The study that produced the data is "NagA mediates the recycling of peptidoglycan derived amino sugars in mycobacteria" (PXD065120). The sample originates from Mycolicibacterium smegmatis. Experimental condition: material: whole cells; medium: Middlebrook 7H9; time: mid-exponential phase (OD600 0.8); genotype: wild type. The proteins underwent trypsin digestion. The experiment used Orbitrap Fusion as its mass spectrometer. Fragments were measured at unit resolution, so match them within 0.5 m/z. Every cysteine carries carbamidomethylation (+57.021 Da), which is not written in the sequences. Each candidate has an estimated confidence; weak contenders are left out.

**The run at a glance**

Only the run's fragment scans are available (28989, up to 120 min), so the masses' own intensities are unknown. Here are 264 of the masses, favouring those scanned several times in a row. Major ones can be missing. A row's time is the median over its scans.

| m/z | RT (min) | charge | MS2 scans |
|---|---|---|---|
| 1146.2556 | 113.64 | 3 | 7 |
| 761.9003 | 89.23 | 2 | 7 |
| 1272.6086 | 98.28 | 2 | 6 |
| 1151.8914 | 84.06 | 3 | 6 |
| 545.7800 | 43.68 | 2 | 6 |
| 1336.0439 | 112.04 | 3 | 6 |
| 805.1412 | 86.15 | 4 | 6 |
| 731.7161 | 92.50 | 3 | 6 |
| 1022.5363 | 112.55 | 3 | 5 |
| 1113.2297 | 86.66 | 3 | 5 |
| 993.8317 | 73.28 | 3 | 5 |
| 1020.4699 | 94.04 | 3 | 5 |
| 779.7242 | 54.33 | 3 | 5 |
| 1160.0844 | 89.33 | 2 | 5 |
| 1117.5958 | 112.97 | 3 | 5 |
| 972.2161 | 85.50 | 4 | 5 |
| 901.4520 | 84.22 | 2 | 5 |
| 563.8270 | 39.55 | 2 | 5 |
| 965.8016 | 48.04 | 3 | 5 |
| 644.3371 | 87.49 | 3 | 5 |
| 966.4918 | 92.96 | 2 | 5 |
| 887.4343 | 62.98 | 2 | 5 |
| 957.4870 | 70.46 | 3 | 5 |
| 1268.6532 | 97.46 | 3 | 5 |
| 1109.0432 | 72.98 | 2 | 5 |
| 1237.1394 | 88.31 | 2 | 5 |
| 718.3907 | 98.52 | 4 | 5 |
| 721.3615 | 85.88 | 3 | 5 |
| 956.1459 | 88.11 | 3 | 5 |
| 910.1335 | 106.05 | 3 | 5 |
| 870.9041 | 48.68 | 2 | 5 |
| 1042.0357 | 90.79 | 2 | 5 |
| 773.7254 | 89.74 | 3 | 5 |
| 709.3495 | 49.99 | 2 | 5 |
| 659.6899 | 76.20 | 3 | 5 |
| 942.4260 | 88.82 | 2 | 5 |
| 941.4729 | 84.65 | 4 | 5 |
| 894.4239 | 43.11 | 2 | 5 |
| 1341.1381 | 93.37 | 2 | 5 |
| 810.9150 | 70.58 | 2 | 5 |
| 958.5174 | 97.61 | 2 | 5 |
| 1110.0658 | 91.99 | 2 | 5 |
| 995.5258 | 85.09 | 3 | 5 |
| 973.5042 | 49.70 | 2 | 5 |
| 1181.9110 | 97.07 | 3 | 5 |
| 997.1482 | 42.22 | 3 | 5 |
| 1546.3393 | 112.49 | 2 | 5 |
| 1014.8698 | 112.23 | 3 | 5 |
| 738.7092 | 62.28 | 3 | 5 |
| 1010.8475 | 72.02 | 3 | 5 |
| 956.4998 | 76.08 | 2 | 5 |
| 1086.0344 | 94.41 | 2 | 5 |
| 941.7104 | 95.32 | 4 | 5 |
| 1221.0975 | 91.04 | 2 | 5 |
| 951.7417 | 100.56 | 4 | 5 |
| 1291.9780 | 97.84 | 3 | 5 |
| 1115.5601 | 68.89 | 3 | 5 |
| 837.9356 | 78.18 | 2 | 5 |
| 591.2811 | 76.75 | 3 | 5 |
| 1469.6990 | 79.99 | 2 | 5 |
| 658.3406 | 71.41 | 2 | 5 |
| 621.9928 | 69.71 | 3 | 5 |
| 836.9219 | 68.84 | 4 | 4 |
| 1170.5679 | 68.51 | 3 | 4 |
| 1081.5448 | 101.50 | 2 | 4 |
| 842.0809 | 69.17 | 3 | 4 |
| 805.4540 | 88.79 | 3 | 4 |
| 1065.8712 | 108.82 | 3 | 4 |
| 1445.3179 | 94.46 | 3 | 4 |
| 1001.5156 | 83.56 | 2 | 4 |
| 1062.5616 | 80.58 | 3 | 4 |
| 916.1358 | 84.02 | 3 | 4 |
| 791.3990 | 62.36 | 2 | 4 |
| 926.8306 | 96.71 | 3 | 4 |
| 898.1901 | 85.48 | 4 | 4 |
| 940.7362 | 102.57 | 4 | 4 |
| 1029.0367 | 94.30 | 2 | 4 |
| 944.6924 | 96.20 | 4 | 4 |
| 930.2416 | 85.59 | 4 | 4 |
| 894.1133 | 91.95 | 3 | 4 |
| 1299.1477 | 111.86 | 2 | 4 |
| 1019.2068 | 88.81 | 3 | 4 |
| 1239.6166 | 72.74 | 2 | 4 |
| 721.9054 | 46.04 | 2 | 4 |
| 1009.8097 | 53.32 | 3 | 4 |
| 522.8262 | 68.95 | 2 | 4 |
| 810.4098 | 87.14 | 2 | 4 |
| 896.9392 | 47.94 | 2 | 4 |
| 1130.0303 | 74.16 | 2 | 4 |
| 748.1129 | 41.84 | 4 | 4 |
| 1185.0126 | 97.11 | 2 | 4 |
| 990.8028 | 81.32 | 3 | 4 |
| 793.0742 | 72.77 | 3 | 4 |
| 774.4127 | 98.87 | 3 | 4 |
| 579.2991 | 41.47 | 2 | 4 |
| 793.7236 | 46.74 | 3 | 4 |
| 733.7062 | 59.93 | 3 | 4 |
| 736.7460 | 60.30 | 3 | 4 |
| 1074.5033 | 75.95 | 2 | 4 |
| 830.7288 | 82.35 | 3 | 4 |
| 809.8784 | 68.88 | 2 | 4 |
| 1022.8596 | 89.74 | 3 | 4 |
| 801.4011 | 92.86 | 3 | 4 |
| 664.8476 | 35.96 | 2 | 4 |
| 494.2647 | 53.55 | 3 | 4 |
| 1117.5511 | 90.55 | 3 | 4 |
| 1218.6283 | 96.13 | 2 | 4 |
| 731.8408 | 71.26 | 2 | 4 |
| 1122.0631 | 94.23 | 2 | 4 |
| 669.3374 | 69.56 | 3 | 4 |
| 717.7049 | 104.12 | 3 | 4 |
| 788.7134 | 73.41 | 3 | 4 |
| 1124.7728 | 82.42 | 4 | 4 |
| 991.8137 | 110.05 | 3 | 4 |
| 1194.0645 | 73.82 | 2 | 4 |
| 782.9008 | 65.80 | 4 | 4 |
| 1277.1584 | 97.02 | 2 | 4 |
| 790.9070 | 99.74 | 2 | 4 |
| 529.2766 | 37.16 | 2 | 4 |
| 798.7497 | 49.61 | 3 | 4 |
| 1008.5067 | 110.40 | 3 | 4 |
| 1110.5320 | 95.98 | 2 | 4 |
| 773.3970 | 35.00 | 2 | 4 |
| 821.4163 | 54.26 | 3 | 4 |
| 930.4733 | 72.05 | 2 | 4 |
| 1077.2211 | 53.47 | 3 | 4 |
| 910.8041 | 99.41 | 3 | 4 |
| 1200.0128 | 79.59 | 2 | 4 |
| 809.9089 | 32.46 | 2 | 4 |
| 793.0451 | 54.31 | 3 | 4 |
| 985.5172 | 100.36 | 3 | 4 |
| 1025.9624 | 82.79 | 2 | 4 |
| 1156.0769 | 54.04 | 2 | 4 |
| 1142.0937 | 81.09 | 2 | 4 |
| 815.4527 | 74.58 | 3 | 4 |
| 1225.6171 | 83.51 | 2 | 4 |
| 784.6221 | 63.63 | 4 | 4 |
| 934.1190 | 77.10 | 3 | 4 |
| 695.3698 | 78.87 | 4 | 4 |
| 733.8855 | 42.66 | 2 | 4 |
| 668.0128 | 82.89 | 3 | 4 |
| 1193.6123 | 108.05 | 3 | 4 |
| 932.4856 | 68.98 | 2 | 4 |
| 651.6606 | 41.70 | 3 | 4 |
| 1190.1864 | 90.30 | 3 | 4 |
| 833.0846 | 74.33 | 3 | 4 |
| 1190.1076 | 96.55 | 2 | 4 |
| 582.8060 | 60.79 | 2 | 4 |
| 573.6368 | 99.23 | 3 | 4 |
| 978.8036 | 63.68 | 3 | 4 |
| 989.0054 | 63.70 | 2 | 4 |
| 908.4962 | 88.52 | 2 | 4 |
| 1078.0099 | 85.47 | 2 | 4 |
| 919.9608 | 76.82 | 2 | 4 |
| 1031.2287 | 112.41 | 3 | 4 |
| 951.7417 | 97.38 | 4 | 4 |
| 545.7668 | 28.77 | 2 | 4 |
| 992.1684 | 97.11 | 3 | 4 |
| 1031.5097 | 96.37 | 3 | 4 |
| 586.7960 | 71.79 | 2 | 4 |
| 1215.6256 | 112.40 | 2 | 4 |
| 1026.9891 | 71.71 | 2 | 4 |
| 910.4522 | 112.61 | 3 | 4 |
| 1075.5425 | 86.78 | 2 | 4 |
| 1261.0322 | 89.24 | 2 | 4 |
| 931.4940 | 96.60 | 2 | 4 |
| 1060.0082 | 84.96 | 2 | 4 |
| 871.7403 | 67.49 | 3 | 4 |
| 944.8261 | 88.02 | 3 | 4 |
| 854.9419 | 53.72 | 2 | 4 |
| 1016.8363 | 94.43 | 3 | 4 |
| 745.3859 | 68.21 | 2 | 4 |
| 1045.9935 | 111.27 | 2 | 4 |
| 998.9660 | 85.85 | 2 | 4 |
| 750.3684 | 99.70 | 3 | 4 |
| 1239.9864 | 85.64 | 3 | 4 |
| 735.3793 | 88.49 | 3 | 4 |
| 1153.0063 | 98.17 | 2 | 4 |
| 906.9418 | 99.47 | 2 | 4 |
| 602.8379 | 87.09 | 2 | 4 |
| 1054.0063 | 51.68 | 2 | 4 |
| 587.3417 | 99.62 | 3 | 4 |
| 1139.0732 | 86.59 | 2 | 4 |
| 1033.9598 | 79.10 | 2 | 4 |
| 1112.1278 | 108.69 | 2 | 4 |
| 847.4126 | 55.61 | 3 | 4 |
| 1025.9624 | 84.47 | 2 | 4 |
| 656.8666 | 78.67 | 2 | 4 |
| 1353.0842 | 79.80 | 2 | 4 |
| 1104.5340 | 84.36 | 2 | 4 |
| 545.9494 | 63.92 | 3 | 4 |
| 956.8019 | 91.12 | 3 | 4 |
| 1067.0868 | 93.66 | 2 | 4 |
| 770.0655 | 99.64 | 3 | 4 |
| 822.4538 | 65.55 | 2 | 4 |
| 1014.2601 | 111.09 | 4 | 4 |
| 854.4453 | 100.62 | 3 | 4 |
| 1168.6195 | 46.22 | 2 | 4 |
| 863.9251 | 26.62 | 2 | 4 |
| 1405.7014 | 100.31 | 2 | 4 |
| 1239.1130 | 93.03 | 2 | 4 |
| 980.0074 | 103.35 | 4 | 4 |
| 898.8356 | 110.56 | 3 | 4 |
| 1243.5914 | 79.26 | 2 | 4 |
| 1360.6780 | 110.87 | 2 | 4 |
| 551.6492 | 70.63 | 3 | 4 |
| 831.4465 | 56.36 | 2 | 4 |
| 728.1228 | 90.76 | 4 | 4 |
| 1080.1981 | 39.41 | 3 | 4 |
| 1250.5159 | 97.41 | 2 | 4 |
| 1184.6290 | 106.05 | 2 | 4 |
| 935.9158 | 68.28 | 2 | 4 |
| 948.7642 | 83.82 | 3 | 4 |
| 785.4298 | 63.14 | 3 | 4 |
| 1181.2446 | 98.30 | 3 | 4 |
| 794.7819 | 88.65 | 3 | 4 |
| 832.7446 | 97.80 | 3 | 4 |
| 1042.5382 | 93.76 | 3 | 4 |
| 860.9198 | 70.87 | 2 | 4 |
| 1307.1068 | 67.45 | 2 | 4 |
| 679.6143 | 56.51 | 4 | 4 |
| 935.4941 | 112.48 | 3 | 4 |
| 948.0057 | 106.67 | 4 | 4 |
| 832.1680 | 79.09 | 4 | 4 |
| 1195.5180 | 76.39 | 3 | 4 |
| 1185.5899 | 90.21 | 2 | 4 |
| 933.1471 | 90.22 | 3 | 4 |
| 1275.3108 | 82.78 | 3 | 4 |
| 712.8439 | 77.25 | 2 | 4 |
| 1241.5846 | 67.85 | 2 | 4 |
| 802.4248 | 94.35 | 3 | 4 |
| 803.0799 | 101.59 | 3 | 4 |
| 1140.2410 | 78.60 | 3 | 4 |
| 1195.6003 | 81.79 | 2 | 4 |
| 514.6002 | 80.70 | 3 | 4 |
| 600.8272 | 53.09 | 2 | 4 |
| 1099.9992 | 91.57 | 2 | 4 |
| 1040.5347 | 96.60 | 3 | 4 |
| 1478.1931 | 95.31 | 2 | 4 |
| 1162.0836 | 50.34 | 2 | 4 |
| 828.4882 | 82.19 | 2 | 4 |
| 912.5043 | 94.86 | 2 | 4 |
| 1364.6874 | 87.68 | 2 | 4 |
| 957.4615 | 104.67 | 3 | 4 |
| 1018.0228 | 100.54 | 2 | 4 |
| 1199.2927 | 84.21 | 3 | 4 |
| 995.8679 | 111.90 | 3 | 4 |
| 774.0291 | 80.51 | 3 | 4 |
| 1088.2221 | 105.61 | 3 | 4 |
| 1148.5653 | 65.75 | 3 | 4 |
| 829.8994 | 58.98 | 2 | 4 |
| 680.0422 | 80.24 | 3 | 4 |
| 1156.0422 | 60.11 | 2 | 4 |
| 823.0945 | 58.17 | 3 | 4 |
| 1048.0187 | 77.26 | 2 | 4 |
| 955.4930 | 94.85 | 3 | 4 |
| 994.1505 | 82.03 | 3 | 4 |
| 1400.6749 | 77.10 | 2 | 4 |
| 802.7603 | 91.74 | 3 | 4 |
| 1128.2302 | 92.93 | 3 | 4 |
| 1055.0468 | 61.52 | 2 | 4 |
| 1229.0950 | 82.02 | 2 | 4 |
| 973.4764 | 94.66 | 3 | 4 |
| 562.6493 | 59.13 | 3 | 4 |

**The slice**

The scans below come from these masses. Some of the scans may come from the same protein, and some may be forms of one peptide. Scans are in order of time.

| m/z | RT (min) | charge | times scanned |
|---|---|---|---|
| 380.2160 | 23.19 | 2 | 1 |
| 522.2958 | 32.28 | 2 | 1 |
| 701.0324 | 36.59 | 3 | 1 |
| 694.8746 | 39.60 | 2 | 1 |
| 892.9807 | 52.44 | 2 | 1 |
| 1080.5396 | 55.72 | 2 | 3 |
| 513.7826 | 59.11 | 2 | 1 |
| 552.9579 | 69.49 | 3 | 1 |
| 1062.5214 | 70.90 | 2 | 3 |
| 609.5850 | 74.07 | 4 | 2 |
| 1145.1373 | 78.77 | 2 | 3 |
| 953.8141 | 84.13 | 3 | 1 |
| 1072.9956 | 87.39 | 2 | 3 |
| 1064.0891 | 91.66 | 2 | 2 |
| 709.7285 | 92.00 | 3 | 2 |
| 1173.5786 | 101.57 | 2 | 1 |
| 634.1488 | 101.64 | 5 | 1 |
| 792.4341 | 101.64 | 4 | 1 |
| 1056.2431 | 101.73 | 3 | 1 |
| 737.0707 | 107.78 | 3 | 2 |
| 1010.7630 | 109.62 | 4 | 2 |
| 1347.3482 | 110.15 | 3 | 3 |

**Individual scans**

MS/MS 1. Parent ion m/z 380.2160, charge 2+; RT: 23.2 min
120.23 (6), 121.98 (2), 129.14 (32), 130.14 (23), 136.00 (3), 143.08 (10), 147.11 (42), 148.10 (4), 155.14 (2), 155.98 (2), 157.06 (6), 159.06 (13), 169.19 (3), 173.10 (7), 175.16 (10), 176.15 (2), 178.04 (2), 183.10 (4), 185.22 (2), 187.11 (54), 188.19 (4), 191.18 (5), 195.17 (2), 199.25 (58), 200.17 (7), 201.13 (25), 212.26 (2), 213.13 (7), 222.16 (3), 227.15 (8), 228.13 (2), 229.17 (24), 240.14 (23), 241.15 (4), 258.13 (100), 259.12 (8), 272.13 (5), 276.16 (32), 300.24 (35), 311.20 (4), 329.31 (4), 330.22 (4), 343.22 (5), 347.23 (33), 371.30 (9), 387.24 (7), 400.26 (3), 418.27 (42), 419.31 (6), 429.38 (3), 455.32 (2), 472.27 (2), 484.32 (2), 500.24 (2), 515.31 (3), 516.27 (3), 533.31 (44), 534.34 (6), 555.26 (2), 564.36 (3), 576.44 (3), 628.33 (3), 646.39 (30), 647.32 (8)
Candidate sequences:
* ILDAAEK [99%]
Source protein: Biotin-dependent acyl-coenzyme A carboxylase alpha3 subunit (accA3, I7G6G9)
What each peak is: y1-H2O at 129.14 | y1 at 147.11 | a2 at 199.25 | b2 at 227.15 | y2-H2O or y5-H2O 2+ at 258.13 | y2 at 276.16 | y3-H2O at 329.31 | y3 at 347.23 | precursor-H2O 2+ at 371.30 | y4-H2O at 400.26 | y4 at 418.27 | y4 isotope at 419.31 | b5 at 484.32 | y5-H2O at 515.31 | y5-NH3 at 516.27 | y5 at 533.31 | y5 isotope at 534.34 | y6-H2O at 628.33 | y6 at 646.39 | y6 isotope at 647.32

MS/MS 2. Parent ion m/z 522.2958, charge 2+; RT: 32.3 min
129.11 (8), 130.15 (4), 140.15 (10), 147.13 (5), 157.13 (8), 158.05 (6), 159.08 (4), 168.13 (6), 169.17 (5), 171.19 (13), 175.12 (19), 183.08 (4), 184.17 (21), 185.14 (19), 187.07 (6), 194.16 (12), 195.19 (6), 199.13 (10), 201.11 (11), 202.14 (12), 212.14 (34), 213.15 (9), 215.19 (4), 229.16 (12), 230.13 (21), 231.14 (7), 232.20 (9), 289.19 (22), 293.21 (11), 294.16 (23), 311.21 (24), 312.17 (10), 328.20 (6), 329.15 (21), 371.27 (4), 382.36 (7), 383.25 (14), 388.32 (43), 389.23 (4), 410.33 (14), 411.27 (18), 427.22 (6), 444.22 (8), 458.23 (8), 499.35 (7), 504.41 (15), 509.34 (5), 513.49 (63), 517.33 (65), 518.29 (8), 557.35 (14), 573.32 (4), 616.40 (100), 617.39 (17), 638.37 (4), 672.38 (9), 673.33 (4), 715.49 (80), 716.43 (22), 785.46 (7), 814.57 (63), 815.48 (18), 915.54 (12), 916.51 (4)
Candidate sequences:
* QTVVVEVGGR [99%]
Source protein: Biotin-dependent acyl-coenzyme A carboxylase alpha3 subunit (accA3, I7G6G9)
What each peak is: y1-H2O at 157.13 | y1 at 175.12 | a2 at 202.14 | b2-H2O at 212.14 | y2-NH3 at 215.19 | b2 at 230.13 | y2 at 232.20 | y3 at 289.19 | b3-H2O at 311.21 | b3 at 329.15 | y4-NH3 at 371.27 | y4 at 388.32 | y4 isotope at 389.23 | b4-H2O at 410.33 | b4-NH3 at 411.27 | y9 2+ at 458.23 | b5-H2O at 509.34 | precursor-H2O 2+ at 513.49 | y5 at 517.33 | y5 isotope at 518.29 | y6 at 616.40 | y6 isotope at 617.39 | b6-H2O at 638.37 | y7 at 715.49 | y7 isotope at 716.43 | y8 at 814.57 | y8 isotope at 815.48 | y9 at 915.54 | y9 isotope at 916.51

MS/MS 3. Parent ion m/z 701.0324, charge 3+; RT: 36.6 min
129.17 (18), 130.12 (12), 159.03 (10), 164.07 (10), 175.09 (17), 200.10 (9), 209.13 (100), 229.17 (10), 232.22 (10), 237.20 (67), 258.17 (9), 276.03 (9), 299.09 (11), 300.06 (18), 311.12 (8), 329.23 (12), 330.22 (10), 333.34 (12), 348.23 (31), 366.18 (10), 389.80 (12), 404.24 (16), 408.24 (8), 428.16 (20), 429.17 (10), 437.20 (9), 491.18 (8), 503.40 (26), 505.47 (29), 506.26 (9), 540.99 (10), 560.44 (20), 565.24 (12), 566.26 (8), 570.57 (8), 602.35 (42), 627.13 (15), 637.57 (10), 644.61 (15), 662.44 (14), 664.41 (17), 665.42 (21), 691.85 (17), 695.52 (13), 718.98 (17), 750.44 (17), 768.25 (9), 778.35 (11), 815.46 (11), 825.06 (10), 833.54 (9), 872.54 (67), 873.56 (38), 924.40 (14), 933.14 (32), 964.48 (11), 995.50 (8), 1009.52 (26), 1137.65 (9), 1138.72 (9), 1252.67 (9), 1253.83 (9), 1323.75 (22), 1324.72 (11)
Candidate sequences:
* HVEAQ(deam)VIADQHGNVVVAGTR [95%]
Source protein: Biotin-dependent acyl-coenzyme A carboxylase alpha3 subunit (accA3, I7G6G9)
What each peak is: y1 at 175.09 | a2 at 209.13 | b2 at 237.20 | y2-H2O at 258.17 | y2 at 276.03 | y3 or b6 2+ at 333.34 | b3-H2O at 348.23 | b3 at 366.18 | b7 2+ at 389.80 | y4 at 404.24 | y8 2+ at 408.24 | b4 at 437.20 | y5 at 503.40 | y10 2+ at 505.47 | y6 at 602.35 | y12 2+ at 627.13 | y13 2+ at 662.44 | b6 at 665.42 | b13-H2O 2+ at 691.85 | y14 2+ at 718.98 | b14 2+ or a7 at 750.44 | b7 at 778.35 | y8 at 815.46 | y9 at 872.54 | y9 isotope at 873.56 | y18 2+ at 933.14 | b9 at 964.48 | y10 at 1009.52 | y11 at 1137.65 | y12 at 1252.67 | y13 at 1323.75 | y13 isotope at 1324.72

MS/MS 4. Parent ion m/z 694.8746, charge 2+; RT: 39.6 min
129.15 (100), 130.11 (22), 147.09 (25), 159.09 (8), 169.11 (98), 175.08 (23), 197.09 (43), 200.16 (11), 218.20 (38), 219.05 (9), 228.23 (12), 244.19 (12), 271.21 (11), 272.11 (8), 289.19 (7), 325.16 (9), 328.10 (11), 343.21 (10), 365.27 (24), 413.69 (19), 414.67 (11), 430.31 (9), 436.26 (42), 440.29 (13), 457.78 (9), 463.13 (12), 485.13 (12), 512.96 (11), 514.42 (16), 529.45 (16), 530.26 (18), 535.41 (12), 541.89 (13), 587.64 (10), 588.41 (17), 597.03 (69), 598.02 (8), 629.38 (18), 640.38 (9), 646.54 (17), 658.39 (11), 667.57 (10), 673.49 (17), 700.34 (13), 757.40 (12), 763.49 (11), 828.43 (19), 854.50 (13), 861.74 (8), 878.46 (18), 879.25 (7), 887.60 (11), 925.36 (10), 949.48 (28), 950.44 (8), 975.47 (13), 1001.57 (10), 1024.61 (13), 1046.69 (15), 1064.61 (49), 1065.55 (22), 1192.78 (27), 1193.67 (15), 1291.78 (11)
Candidate sequences:
* PVKDADEVVAFAK [99%]
Source protein: Biotin-dependent acyl-coenzyme A carboxylase alpha3 subunit (accA3, I7G6G9)
What each peak is: y1-H2O at 129.15 | y1 at 147.09 | a2 at 169.11 | b2 at 197.09 | y2-H2O at 200.16 | y2 at 218.20 | b3 at 325.16 | y3 at 365.27 | y4 at 436.26 | b4 at 440.29 | b10 2+ at 512.96 | y5 at 535.41 | y11 2+ at 597.03 | y12 2+ at 646.54 | y7 at 763.49 | b8 at 854.50 | y8 at 878.46 | y9 at 949.48 | y9 isotope at 950.44 | b10 at 1024.61 | y10 at 1064.61 | y10 isotope at 1065.55 | y12 at 1291.78

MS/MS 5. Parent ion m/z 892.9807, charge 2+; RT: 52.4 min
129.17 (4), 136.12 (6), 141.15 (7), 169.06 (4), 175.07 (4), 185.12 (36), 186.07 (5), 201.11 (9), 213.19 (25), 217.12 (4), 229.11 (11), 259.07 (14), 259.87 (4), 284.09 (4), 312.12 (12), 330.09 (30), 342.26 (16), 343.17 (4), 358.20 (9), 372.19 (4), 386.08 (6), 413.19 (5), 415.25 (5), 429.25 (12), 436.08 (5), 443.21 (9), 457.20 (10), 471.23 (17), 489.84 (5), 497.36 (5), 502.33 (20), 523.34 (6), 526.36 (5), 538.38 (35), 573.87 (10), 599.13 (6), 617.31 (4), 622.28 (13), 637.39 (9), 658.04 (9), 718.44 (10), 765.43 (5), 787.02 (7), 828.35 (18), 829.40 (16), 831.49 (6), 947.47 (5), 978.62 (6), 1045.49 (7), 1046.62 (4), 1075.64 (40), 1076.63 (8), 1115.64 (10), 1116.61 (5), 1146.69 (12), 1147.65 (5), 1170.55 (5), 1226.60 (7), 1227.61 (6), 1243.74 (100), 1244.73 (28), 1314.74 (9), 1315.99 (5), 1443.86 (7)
Candidate sequences:
* LVEEAPAPFLTDAQRK [99%]
Source protein: Biotin-dependent acyl-coenzyme A carboxylase alpha3 subunit (accA3, I7G6G9)
What each peak is: y1-H2O at 129.17 | a2 at 185.12 | b2 at 213.19 | b3 at 342.26 | a4 at 443.21 | b4 at 471.23 | y8 2+ at 489.84 | y4 at 502.33 | y9 2+ at 538.38 | y10 2+ at 573.87 | y5 at 617.31 | y11 2+ or b6-NH3 at 622.28 | y12 2+ at 658.04 | y6 at 718.44 | y14 2+ at 787.02 | y7 at 831.49 | y8 at 978.62 | y9 at 1075.64 | y9 isotope at 1076.63 | y10 at 1146.69 | y10 isotope at 1147.65 | y11-NH3 at 1226.60 | y11-NH3 isotope at 1227.61 | y11 at 1243.74 | y11 isotope at 1244.73 | y12 at 1314.74 | y13 at 1443.86

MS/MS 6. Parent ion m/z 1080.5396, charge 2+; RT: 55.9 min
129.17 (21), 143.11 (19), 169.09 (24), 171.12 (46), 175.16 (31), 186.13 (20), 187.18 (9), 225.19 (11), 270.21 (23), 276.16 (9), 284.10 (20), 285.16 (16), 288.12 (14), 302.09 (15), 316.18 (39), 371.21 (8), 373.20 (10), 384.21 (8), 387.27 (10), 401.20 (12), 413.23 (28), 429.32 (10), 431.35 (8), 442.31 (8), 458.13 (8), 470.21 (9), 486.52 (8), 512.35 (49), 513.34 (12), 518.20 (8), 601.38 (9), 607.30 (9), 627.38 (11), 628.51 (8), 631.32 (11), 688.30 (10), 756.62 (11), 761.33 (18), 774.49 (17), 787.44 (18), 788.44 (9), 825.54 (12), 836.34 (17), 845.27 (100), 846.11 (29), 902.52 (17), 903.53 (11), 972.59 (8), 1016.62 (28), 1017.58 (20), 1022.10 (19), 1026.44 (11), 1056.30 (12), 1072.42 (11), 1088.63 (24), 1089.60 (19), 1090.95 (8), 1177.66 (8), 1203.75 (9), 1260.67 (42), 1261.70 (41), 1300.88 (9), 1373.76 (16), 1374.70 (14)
Candidate sequences:
* AVVSDPAFIGDGEKFDVHTR [99%]
Source protein: Biotin-dependent acyl-coenzyme A carboxylase alpha3 subunit (accA3, I7G6G9)
What each peak is: a2 at 143.11 | b2 at 171.12 | y1 at 175.16 | b3 at 270.21 | y2 at 276.16 | y3 at 413.23 | y4 at 512.35 | y4 isotope at 513.34 | y5 at 627.38 | y6 at 774.49 | b8 at 787.44 | b8 isotope at 788.44 | y15 2+ at 845.27 | y7 at 902.52 | y7 isotope at 903.53 | y9 at 1088.63 | y9 isotope at 1089.60 | y10 at 1203.75 | y11 at 1260.67 | y11 isotope at 1261.70 | y12 at 1373.76 | y12 isotope at 1374.70

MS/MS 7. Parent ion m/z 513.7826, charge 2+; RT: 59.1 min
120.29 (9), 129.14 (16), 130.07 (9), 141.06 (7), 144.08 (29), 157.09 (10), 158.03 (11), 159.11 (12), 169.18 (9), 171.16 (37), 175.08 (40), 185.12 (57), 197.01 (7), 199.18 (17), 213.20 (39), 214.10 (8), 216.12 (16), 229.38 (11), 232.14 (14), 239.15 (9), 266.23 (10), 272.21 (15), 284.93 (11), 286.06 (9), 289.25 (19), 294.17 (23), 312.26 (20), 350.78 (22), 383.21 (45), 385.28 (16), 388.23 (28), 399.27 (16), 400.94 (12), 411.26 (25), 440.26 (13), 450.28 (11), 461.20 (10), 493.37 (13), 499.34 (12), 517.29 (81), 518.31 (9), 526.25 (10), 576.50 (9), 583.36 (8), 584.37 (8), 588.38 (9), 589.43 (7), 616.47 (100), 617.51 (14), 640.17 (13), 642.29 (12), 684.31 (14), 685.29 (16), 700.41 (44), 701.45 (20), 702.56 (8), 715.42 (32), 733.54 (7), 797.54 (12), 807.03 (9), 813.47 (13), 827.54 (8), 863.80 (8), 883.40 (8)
Compared with scan 2, this peptide measures about 17.03 Da lighter. Recurring here: scan 2's y1, y2, y3, y4, y5, y6 and y7. Shifted by that mass: scan 2's b2 to 213.20, b3 to 312.26.
Candidate sequences:
* (pyro)-QTVVVEVGGR [99%]
Source protein: Biotin-dependent acyl-coenzyme A carboxylase alpha3 subunit (accA3, I7G6G9)
What each peak is: y1-H2O at 157.09 | y1 at 175.08 | a2 at 185.12 | b2 at 213.20 | y2 at 232.14 | y3-NH3 at 272.21 | y3 at 289.25 | b3-H2O at 294.17 | b3 at 312.26 | a4 at 383.21 | y4 at 388.23 | b4 at 411.26 | b5-NH3 at 493.37 | y5-H2O at 499.34 | y5 at 517.29 | y5 isotope at 518.31 | y6 at 616.47 | y6 isotope at 617.51 | y7 at 715.42

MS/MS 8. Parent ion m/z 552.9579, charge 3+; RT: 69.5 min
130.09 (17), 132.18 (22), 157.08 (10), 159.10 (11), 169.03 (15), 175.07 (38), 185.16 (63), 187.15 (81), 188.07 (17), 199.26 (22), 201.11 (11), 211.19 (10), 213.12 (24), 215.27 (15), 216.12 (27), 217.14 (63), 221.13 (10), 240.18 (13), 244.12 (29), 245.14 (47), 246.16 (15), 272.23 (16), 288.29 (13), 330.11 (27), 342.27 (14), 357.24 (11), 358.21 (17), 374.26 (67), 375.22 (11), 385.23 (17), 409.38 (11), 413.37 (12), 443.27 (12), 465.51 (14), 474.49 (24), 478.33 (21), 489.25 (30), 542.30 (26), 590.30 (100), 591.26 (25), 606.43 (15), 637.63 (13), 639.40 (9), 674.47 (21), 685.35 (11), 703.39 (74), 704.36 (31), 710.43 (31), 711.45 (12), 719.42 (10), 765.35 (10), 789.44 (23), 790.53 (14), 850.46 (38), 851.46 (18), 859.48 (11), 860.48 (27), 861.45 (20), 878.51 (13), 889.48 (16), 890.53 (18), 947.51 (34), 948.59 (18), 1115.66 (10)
Relative to scan 5, this peptide measures about 128.09 Da lighter. The peaks in common include scan 5's b2 and b3. Shifted by that mass: that scan's y4 to 374.26 (y3 here), y5 to 489.25 (y4 here), y6 to 590.30 (y5 here), y7 to 703.39 (y6 here), y8 to 850.46 (y7 here).
Candidate sequences:
* LVEEAPAPFLTDAQR [99%]
Source protein: Biotin-dependent acyl-coenzyme A carboxylase alpha3 subunit (accA3, I7G6G9)
What each peak is: y1-H2O at 157.08 | y1 at 175.07 | a2 at 185.16 | b2 at 213.12 | y4 2+ at 245.14 | b3 at 342.27 | y3-NH3 at 357.24 | y3 at 374.26 | y3 isotope at 375.22 | a4 at 443.27 | y8 2+ at 474.49 | y4 at 489.25 | b5 at 542.30 | y5 at 590.30 | y5 isotope at 591.26 | b6 at 639.40 | y6-H2O at 685.35 | y6 at 703.39 | y6 isotope at 704.36 | b7 at 710.43 | b7 isotope at 711.45 | b8-H2O at 789.44 | b8-H2O isotope at 790.53 | y7 at 850.46 | y7 isotope at 851.46 | y8 at 947.51 | y8 isotope at 948.59 | y10 at 1115.66

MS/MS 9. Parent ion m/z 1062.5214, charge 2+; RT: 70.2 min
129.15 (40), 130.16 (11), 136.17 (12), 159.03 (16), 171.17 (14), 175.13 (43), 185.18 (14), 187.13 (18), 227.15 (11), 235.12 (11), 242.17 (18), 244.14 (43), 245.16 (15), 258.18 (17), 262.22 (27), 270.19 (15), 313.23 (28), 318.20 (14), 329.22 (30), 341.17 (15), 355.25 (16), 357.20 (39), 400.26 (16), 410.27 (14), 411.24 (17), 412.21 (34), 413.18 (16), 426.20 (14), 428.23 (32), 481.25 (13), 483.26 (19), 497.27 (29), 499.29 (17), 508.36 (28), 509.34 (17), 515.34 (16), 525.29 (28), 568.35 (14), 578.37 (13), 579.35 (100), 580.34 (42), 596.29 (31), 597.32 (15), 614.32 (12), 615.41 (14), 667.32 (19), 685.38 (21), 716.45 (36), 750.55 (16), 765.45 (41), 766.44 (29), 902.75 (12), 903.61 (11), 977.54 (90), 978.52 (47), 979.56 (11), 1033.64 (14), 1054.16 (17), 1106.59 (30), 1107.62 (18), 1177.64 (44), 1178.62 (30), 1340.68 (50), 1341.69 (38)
Candidate sequences:
* DAGLASVAVYAEPDADAPHVR [99%]
Source protein: Biotin-dependent acyl-coenzyme A carboxylase alpha3 subunit (accA3, I7G6G9)
What each peak is: Imm-Y at 136.17 | a2 at 159.03 | y1 at 175.13 | b2 at 187.13 | b3 at 244.14 | a4 at 329.22 | b4 at 357.20 | a5 at 400.26 | b5-H2O at 410.27 | y3 at 411.24 | b5 at 428.23 | b6-H2O at 497.27 | y4 at 508.36 | b6 at 515.34 | y5 at 579.35 | y5 isotope at 580.34 | b7-H2O at 596.29 | b7-H2O isotope at 597.32 | b7 at 614.32 | b8-H2O at 667.32 | b8 at 685.38 | y7 at 765.45 | y9 at 977.54 | y9 isotope at 978.52 | y10 at 1106.59 | y10 isotope at 1107.62 | y11 at 1177.64 | y11 isotope at 1178.62 | y12 at 1340.68 | y12 isotope at 1341.69

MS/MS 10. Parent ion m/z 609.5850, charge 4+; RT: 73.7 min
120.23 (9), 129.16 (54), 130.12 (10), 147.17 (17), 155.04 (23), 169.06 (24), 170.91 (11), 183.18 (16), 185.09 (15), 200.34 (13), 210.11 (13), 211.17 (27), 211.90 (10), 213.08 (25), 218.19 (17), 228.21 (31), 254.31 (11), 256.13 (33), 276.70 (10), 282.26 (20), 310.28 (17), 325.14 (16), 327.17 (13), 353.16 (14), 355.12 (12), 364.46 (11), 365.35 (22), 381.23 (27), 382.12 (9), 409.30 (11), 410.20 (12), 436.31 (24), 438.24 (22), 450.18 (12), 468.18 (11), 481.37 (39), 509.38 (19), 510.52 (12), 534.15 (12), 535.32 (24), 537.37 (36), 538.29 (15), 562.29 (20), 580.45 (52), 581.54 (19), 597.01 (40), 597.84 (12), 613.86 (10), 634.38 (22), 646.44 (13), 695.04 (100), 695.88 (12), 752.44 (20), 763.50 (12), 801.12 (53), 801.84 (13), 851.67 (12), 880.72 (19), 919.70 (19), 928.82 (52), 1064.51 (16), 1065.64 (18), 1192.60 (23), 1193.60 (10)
Compared with scan 4, this peptide measures about 1046.58 Da heavier. Recurring here: that scan's y2, y3, y4, y5, y7, y10, y11 2+ and y12 2+.
Candidate sequences:
* AKAPLVPGTPDPVKDADEVVAFAK [99%]
Source protein: Biotin-dependent acyl-coenzyme A carboxylase alpha3 subunit (accA3, I7G6G9)
What each peak is: Imm-F at 120.23 | y1-H2O at 129.16 | y1 at 147.17 | b2-NH3 or y3 2+ at 183.18 | y2 at 218.19 | y3 at 365.35 | y4 at 436.31 | b5 at 481.37 | y5 at 535.32 | b6 at 580.45 | b6 isotope at 581.54 | y11 2+ at 597.01 | y6 at 634.38 | y12 2+ at 646.44 | y13 2+ at 695.04 | y14 2+ at 752.44 | y7 at 763.50 | y15 2+ at 801.12 | y16 2+ at 851.67 | y18-H2O 2+ at 919.70 | y18 2+ at 928.82 | y10 at 1064.51 | y11 at 1192.60 | y11 isotope at 1193.60

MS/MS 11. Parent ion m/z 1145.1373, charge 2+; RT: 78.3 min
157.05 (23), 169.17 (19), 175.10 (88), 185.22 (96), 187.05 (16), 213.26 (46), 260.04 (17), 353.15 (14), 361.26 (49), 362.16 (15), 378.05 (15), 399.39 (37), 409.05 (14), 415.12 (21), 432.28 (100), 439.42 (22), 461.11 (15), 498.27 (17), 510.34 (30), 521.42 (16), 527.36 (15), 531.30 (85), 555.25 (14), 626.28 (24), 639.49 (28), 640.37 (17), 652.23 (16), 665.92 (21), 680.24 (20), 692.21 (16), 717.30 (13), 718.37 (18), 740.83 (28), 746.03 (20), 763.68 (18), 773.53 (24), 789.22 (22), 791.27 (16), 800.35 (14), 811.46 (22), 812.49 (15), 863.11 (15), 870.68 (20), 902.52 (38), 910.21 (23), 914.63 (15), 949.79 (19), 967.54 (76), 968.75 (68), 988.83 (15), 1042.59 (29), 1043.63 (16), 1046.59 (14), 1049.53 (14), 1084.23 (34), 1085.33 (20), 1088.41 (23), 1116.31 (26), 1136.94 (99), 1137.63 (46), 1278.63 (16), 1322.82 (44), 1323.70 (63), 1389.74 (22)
Candidate sequences:
* RLEVSLPGDLAIGGGGGAAAPGVVR [90%]
Source protein: Biotin-dependent acyl-coenzyme A carboxylase alpha3 subunit (accA3, I7G6G9)
What each peak is: y1-H2O at 157.05 | y1 at 175.10 | b3 at 399.39 | b4 at 498.27 | y5-NH3 at 510.34 | y5 at 527.36 | b9 at 967.54 | y16 at 1322.82

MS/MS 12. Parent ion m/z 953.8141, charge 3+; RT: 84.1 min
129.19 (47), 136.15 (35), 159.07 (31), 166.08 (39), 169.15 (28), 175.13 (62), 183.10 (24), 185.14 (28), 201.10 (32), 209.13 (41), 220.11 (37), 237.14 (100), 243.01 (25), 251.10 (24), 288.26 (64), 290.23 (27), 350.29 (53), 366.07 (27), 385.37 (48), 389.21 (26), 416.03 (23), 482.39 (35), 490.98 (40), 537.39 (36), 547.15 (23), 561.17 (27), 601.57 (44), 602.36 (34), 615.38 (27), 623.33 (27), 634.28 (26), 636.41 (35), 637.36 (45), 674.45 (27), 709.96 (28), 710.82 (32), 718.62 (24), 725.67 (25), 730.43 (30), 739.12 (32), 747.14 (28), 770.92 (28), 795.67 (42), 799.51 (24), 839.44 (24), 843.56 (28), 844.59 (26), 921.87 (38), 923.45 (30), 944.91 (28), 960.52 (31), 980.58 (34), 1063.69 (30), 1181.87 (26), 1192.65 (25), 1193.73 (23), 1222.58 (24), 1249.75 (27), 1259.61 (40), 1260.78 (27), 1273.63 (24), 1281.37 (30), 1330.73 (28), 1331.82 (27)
Candidate sequences:
* PRFKPM(ox)TAESVPQGSNGSAGATAAQARR [80%]
What each peak is: y2 2+ at 166.08 | y1 at 175.13 | b3 2+ at 201.10 | b2-NH3 at 237.14 | y5 at 601.57 | y27 3+ at 921.87 | b18 2+ at 944.91

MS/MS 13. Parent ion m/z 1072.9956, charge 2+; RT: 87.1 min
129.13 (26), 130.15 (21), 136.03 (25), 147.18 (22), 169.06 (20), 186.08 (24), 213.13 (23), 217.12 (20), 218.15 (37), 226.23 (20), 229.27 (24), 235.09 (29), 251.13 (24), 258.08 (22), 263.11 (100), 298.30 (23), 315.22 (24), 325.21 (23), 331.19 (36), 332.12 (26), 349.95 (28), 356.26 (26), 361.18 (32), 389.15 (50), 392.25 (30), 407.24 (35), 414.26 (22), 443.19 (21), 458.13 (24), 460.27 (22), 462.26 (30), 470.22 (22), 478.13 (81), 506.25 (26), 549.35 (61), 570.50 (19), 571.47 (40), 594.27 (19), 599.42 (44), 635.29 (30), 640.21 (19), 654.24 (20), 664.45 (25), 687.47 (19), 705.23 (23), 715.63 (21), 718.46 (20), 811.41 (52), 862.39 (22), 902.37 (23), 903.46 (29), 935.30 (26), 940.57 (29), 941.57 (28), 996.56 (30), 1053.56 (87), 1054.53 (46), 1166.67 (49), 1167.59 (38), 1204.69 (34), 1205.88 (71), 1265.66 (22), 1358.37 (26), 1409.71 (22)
Candidate sequences:
* M(ox)DSGVETGSVIGGQFDSMLAK [99%]
Source protein: Biotin-dependent acyl-coenzyme A carboxylase alpha3 subunit (accA3, I7G6G9)
What each peak is: y1-H2O at 129.13 | y1 at 147.18 | y2 at 218.15 | a2 at 235.09 | b2 at 263.11 | y3 at 331.19 | b4-H2O at 389.15 | b4 at 407.24 | y4 at 462.26 | b5 at 506.25 | y5 at 549.35 | b6 at 635.29 | y6 at 664.45 | b7-H2O at 718.46 | y7 at 811.41 | b9-H2O at 862.39 | y9 at 996.56 | y10 at 1053.56 | y10 isotope at 1054.53 | y11 at 1166.67 | y11 isotope at 1167.59 | y12 at 1265.66 | y14 at 1409.71

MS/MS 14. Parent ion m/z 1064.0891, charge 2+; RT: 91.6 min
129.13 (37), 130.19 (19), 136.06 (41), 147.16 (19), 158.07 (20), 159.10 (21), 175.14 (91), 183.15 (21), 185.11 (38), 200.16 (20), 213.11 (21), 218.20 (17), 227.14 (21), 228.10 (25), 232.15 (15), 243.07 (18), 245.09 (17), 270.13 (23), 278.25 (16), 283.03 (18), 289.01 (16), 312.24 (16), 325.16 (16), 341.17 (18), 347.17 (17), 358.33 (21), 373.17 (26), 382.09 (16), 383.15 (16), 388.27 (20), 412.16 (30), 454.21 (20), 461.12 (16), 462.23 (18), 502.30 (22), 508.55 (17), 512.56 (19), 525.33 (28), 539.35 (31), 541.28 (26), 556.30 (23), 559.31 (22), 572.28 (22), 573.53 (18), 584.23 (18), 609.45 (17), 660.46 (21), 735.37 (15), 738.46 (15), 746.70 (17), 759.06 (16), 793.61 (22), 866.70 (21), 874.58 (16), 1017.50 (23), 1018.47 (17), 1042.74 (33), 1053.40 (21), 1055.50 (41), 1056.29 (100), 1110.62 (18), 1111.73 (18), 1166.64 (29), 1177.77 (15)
Candidate sequences:
* RALAEFTVEGLATVIPFHR [99%]
Source protein: Biotin-dependent acyl-coenzyme A carboxylase alpha3 subunit (accA3, I7G6G9)
What each peak is: a1 at 129.13 | y1-NH3 at 158.07 | y1 at 175.14 | a2 at 200.16 | b2 at 228.10 | y2 at 312.24 | b3 at 341.17 | b4 at 412.16 | b5 at 541.28 | y4 at 556.30 | b9 at 1017.50 | b9 isotope at 1018.47 | y10 at 1110.62

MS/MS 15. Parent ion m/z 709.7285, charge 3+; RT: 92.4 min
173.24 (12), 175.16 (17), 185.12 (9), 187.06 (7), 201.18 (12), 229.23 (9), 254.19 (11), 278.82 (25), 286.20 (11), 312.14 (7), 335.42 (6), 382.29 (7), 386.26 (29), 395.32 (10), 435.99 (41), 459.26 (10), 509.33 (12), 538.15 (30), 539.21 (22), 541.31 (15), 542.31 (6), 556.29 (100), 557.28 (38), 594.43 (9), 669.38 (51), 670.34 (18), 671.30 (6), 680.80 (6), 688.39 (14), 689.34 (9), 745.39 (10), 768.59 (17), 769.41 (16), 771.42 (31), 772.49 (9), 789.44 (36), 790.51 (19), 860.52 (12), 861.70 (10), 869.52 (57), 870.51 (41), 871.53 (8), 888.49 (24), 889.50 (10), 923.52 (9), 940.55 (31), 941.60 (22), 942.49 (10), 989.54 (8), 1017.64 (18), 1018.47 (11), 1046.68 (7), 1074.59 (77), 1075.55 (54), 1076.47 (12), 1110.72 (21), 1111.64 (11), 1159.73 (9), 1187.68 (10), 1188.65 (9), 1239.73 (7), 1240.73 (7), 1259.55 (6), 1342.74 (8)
The same neutral mass as scan 14, in a different charge state. Shared peaks include that scan's b5, b9, y1, y2, y4 and y10.
Candidate sequences:
* RALAEFTVEGLATVIPFHR [99%]
Source protein: Biotin-dependent acyl-coenzyme A carboxylase alpha3 subunit (accA3, I7G6G9)
What each peak is: y1 at 175.16 | y4 2+ at 278.82 | y2 at 312.14 | y5 2+ at 335.42 | b7 2+ or b4-NH3 at 395.32 | y3 at 459.26 | b9 2+ at 509.33 | b10 2+ at 538.15 | b5 at 541.31 | b5 isotope at 542.31 | y4 at 556.29 | y4 isotope at 557.28 | b11 2+ at 594.43 | y5 at 669.38 | b13 2+ at 680.80 | b6 at 688.39 | y6 at 768.59 | b7-H2O at 771.42 | b7-H2O isotope at 772.49 | b7 at 789.44 | b7 isotope at 790.51 | a8 at 860.52 | y7 at 869.52 | y7 isotope at 870.51 | b8 at 888.49 | b8 isotope at 889.50 | y8-NH3 at 923.52 | y8 at 940.55 | y8 isotope at 941.60 | b9 at 1017.64 | b9 isotope at 1018.47 | b10 at 1074.59 | b10 isotope at 1075.55 | y10 at 1110.72 | y10 isotope at 1111.64 | b11 at 1187.68 | b11 isotope at 1188.65 | y11 at 1239.73 | b13-NH3 at 1342.74

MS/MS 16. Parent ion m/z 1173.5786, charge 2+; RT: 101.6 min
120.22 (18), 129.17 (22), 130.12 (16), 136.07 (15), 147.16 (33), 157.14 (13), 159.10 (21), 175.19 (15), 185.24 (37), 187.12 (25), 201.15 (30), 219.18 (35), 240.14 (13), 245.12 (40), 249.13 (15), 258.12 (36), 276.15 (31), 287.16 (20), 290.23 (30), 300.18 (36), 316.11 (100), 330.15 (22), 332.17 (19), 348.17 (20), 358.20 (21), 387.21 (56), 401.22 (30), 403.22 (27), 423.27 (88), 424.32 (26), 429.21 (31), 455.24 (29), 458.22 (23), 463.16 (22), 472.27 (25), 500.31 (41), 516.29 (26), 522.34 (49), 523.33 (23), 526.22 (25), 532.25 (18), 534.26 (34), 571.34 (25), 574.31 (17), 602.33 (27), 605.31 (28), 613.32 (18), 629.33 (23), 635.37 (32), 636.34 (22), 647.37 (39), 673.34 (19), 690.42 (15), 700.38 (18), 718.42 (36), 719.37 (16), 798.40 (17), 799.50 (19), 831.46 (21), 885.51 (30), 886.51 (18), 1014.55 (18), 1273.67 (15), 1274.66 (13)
Candidate sequences:
* LADEAFALGGQTSAESYLVFEK [99%]
Source protein: Biotin-dependent acyl-coenzyme A carboxylase alpha3 subunit (accA3, I7G6G9)
What each peak is: Imm-F at 120.22 | y1-H2O at 129.17 | Imm-Y at 136.07 | y1 at 147.16 | a2 at 157.14 | b2 at 185.24 | y2 at 276.15 | b3 at 300.18 | a4 at 401.22 | y3 at 423.27 | y3 isotope at 424.32 | b4 at 429.21 | a5 at 472.27 | b5 at 500.31 | y4 at 522.34 | y4 isotope at 523.33 | b6-H2O at 629.33 | y5 at 635.37 | b6 at 647.37 | a7 at 690.42 | b7-H2O at 700.38 | b7 at 718.42 | b7 isotope at 719.37 | y6 at 798.40 | b8 at 831.46 | y7 at 885.51 | y7 isotope at 886.51 | y8 at 1014.55 | y11 at 1273.67 | y11 isotope at 1274.66

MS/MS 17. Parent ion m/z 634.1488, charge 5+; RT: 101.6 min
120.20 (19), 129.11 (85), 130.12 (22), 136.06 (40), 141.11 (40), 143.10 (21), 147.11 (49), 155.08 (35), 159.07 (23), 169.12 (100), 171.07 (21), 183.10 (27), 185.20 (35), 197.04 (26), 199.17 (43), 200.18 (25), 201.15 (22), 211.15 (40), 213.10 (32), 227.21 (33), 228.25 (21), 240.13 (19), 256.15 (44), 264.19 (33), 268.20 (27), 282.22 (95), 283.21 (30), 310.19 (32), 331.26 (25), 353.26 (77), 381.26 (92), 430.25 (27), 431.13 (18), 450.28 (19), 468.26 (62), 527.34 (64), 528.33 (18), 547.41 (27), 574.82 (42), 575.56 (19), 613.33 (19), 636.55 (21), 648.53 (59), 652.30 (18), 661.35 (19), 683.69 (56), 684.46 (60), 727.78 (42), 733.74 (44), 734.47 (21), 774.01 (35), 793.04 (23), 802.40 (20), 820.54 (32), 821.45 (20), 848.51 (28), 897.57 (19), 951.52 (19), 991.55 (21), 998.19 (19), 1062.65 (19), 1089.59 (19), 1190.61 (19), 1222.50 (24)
Candidate sequences:
* APLVPGTPDPVKDADEVVAFAKEHGVPVAIK [99%]
Source protein: Biotin-dependent acyl-coenzyme A carboxylase alpha3 subunit (accA3, I7G6G9)
What each peak is: Imm-F at 120.20 | y1-H2O at 129.11 | a2 at 141.11 | y1 at 147.11 | b2 at 169.12 | b3-H2O or y5 2+ at 264.19 | b6 2+ at 268.20 | b3 at 282.22 | y3 at 331.26 | b4 at 381.26 | y4 at 430.25 | a5 at 450.28 | y5 at 527.34 | y5 isotope at 528.33 | y11 2+ at 574.82 | y12 2+ at 648.53 | y22 3+ or y15-H2O 2+ at 774.01 | b16-H2O 2+ at 793.04 | b16 2+ at 802.40 | y8 at 820.54 | y8 isotope at 821.45 | b9 at 848.51 | y19 2+ at 998.19

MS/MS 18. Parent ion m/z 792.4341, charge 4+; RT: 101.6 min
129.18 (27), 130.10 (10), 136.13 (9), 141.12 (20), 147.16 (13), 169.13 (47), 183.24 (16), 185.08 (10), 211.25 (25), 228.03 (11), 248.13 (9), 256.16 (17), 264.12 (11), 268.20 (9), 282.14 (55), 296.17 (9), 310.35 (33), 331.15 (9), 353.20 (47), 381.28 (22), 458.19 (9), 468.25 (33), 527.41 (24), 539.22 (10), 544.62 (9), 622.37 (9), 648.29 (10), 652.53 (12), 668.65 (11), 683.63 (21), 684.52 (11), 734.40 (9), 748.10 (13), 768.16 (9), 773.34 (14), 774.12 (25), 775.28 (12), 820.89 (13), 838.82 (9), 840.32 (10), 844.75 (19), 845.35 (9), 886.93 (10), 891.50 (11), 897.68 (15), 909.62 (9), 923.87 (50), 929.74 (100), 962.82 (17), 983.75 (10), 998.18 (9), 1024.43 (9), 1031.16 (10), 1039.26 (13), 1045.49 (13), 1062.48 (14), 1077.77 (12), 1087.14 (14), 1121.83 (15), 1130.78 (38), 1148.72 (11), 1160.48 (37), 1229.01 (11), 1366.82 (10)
Same neutral mass as scan 17, in a different charge state and at about the same time. The peaks in common include that scan's b2, b3, b4, y1, y3, y5 and y19 2+.
Candidate sequences:
* APLVPGTPDPVKDADEVVAFAKEHGVPVAIK [99%]
Source protein: Biotin-dependent acyl-coenzyme A carboxylase alpha3 subunit (accA3, I7G6G9)
What each peak is: y1-H2O at 129.18 | a2 at 141.12 | y1 at 147.16 | b2 at 169.13 | b3-H2O or y5 2+ at 264.12 | b3 at 282.14 | y3 at 331.15 | b4 at 381.28 | y5 at 527.41 | y22 3+ or y15-H2O 2+ at 774.12 | y24 3+ at 844.75 | y27 3+ at 929.74 | y28 3+ at 962.82 | y19 2+ at 998.18 | b21 2+ at 1045.49 | y10 at 1077.77 | y11 at 1148.72 | y22 2+ at 1160.48 | y13 at 1366.82

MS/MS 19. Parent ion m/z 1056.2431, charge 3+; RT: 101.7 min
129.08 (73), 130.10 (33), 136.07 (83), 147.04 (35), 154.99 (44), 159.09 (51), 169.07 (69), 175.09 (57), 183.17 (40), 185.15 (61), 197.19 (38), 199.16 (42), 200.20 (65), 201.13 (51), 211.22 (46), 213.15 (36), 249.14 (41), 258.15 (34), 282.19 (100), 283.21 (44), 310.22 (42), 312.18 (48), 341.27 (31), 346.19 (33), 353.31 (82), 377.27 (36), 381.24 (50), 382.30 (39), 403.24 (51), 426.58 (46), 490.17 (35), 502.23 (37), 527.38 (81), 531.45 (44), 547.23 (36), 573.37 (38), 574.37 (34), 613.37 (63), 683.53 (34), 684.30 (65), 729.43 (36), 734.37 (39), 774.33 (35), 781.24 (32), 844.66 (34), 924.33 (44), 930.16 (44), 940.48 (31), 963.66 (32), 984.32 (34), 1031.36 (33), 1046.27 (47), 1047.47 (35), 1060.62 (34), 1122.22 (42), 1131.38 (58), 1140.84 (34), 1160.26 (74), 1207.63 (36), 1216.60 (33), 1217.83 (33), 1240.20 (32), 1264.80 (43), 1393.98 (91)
Same neutral mass as scan 17, in a different charge state and at about the same time. Shared peaks include scan 17's b2, b3, b4, y1 and y5.
Candidate sequences:
* APLVPGTPDPVKDADEVVAFAKEHGVPVAIK [90%]
Source protein: Biotin-dependent acyl-coenzyme A carboxylase alpha3 subunit (accA3, I7G6G9)
What each peak is: y1-H2O at 129.08 | y1 at 147.04 | b2 at 169.07 | b3 at 282.19 | b4 at 381.24 | y5 at 527.38 | y7 at 683.53 | y24 3+ at 844.66 | y18 2+ at 940.48 | y22 2+ at 1160.26 | y27 2+ at 1393.98

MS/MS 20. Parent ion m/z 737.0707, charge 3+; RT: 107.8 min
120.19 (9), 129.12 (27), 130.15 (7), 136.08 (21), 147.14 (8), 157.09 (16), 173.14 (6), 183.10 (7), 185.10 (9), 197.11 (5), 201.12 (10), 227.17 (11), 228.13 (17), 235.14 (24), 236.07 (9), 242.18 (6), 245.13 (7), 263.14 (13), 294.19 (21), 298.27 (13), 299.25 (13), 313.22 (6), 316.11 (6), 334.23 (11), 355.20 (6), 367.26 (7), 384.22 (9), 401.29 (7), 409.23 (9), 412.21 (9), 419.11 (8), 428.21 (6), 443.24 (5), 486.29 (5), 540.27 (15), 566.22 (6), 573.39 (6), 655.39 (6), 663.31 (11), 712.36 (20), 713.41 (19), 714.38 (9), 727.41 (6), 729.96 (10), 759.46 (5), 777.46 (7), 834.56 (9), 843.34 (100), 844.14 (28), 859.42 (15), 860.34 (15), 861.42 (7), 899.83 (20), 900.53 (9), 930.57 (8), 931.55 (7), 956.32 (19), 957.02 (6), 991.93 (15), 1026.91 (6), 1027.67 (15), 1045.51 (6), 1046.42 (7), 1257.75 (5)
Candidate sequences:
* GVAALLPEAIEAFAEGLERPR [90%]
Source protein: Hydrolase (MSMEI_1913, I7FA22)
What each peak is: Imm-F at 120.19 | a2 at 129.12 | b2 at 157.09 | b3 at 228.13 | b4 at 299.25 | a5 at 384.22 | b5 at 412.21 | y3 at 428.21 | y4-NH3 at 540.27 | y10 2+ at 573.39 | y6 at 727.41 | y13 2+ at 729.96 | y15 2+ at 843.34 | y16 2+ at 899.83 | y17 2+ at 956.32 | y18 2+ at 991.93 | y19 2+ at 1026.91

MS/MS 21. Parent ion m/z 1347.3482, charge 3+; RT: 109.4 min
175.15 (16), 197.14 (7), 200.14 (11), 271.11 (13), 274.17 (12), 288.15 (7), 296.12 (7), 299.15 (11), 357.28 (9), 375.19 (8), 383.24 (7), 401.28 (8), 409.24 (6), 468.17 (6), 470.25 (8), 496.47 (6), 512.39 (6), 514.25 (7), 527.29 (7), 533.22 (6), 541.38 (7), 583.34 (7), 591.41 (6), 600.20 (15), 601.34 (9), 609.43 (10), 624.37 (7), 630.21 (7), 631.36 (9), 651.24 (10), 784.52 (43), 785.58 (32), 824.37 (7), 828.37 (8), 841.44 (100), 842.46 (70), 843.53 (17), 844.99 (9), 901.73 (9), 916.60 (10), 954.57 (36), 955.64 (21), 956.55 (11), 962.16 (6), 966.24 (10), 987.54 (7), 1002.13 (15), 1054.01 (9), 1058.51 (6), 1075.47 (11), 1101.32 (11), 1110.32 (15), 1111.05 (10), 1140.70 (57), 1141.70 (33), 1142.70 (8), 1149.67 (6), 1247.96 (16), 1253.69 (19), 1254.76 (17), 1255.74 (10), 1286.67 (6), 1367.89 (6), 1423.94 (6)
Candidate sequences:
* SGANAIHPGYGFLSENADFAQAVIDAGLIWIGPSPQSIR [90%]
Source protein: Biotin-dependent acyl-coenzyme A carboxylase alpha3 subunit (accA3, I7G6G9)
What each peak is: y1 at 175.15 | y2-NH3 at 271.11 | y2 at 288.15 | y3-H2O at 357.28 | y3 at 375.19 | b5-H2O at 383.24 | b5 at 401.28 | b6 at 514.25 | y5-NH3 at 583.34 | b7 at 651.24 | y7 at 784.52 | y8-NH3 at 824.37 | y8 at 841.44 | b18 2+ at 901.73 | y9 at 954.57 | y9 isotope at 955.64 | b19-H2O 2+ at 966.24 | b22 2+ at 1110.32 | y10 at 1140.70 | y10 isotope at 1141.70 | y11 at 1253.69 | y11 isotope at 1254.76 | y13 at 1423.94

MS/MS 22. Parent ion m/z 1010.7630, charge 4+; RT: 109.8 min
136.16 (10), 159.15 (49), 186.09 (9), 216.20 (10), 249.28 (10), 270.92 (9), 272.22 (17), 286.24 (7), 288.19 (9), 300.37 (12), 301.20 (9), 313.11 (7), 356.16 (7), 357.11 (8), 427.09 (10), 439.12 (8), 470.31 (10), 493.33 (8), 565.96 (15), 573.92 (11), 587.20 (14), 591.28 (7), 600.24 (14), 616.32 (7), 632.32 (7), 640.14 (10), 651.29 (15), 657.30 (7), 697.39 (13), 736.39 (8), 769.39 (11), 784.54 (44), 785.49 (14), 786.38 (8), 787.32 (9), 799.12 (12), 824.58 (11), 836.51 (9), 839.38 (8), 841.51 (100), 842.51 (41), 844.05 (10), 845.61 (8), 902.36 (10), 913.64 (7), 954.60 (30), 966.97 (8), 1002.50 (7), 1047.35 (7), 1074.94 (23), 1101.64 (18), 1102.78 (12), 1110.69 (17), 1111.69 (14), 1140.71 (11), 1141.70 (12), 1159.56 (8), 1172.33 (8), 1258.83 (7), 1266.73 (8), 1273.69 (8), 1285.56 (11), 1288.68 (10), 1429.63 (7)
Same neutral mass as scan 21, in a different charge state and at about the same time. The peaks in common include that scan's b7, y2, y7, y8, y9 and y10.
Candidate sequences:
* SGANAIHPGYGFLSENADFAQAVIDAGLIWIGPSPQSIR [90%]
Source protein: Biotin-dependent acyl-coenzyme A carboxylase alpha3 subunit (accA3, I7G6G9)
What each peak is: Imm-Y at 136.16 | Imm-W at 159.15 | b3 at 216.20 | y2 at 288.19 | b4-NH3 at 313.11 | b12 2+ at 587.20 | y5 at 600.24 | b7 at 651.29 | y7 at 784.54 | y7 isotope at 785.49 | b9-H2O at 787.32 | y8 at 841.51 | y8 isotope at 842.51 | b17 2+ at 844.05 | y9 at 954.60 | b21 2+ at 1074.94 | y10 at 1140.71 | b23 2+ at 1159.56 | b25 2+ at 1273.69 | b13 at 1285.56

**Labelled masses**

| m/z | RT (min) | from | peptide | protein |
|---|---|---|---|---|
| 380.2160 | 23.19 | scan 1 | ILDAAEK | accA3 |
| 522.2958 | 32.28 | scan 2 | QTVVVEVGGR | accA3 |
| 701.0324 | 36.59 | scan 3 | HVEAQ(deam)VIADQHGNVVVAGTR | accA3 |
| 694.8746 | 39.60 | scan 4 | PVKDADEVVAFAK | accA3 |
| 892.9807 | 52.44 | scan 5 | LVEEAPAPFLTDAQRK | accA3 |
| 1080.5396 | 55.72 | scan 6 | AVVSDPAFIGDGEKFDVHTR | accA3 |
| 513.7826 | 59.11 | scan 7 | (pyro)-QTVVVEVGGR | accA3 |
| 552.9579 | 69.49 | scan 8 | LVEEAPAPFLTDAQR | accA3 |
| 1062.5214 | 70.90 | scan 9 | DAGLASVAVYAEPDADAPHVR | accA3 |
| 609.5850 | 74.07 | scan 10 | AKAPLVPGTPDPVKDADEVVAFAK | accA3 |
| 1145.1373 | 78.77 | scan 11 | RLEVSLPGDLAIGGGGGAAAPGVVR | accA3 |
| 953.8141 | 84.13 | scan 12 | PRFKPM(ox)TAESVPQGSNGSAGATAAQARR (uncertain) | - |
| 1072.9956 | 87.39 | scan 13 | M(ox)DSGVETGSVIGGQFDSMLAK | accA3 |
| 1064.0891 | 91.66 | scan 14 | RALAEFTVEGLATVIPFHR | accA3 |
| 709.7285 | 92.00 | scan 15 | RALAEFTVEGLATVIPFHR | accA3 |
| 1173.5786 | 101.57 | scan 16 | LADEAFALGGQTSAESYLVFEK | accA3 |
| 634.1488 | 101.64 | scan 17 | APLVPGTPDPVKDADEVVAFAKEHGVPVAIK | accA3 |
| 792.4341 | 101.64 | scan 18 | APLVPGTPDPVKDADEVVAFAKEHGVPVAIK | accA3 |
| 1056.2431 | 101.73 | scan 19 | APLVPGTPDPVKDADEVVAFAKEHGVPVAIK | accA3 |
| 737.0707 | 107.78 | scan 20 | GVAALLPEAIEAFAEGLERPR | Hydrolase (I7FA22) |
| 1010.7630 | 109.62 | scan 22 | SGANAIHPGYGFLSENADFAQAVIDAGLIWIGPSPQSIR | accA3 |
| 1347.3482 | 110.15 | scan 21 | SGANAIHPGYGFLSENADFAQAVIDAGLIWIGPSPQSIR | accA3 |

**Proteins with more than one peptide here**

- Scans 1, 2, 3, 4, 5, 6, 7, 8, 9, 10, 11, 13, 14, 15, 16, 17, 18, 19, 21 and 22: 15 peptides of Biotin-dependent acyl-coenzyme A carboxylase alpha3 subunit (accA3, I7G6G9). These scans cover residues 30-118, 133-165, 215-234, 245-260, 374-394, 411-449 and 477-511 of its 598 residues.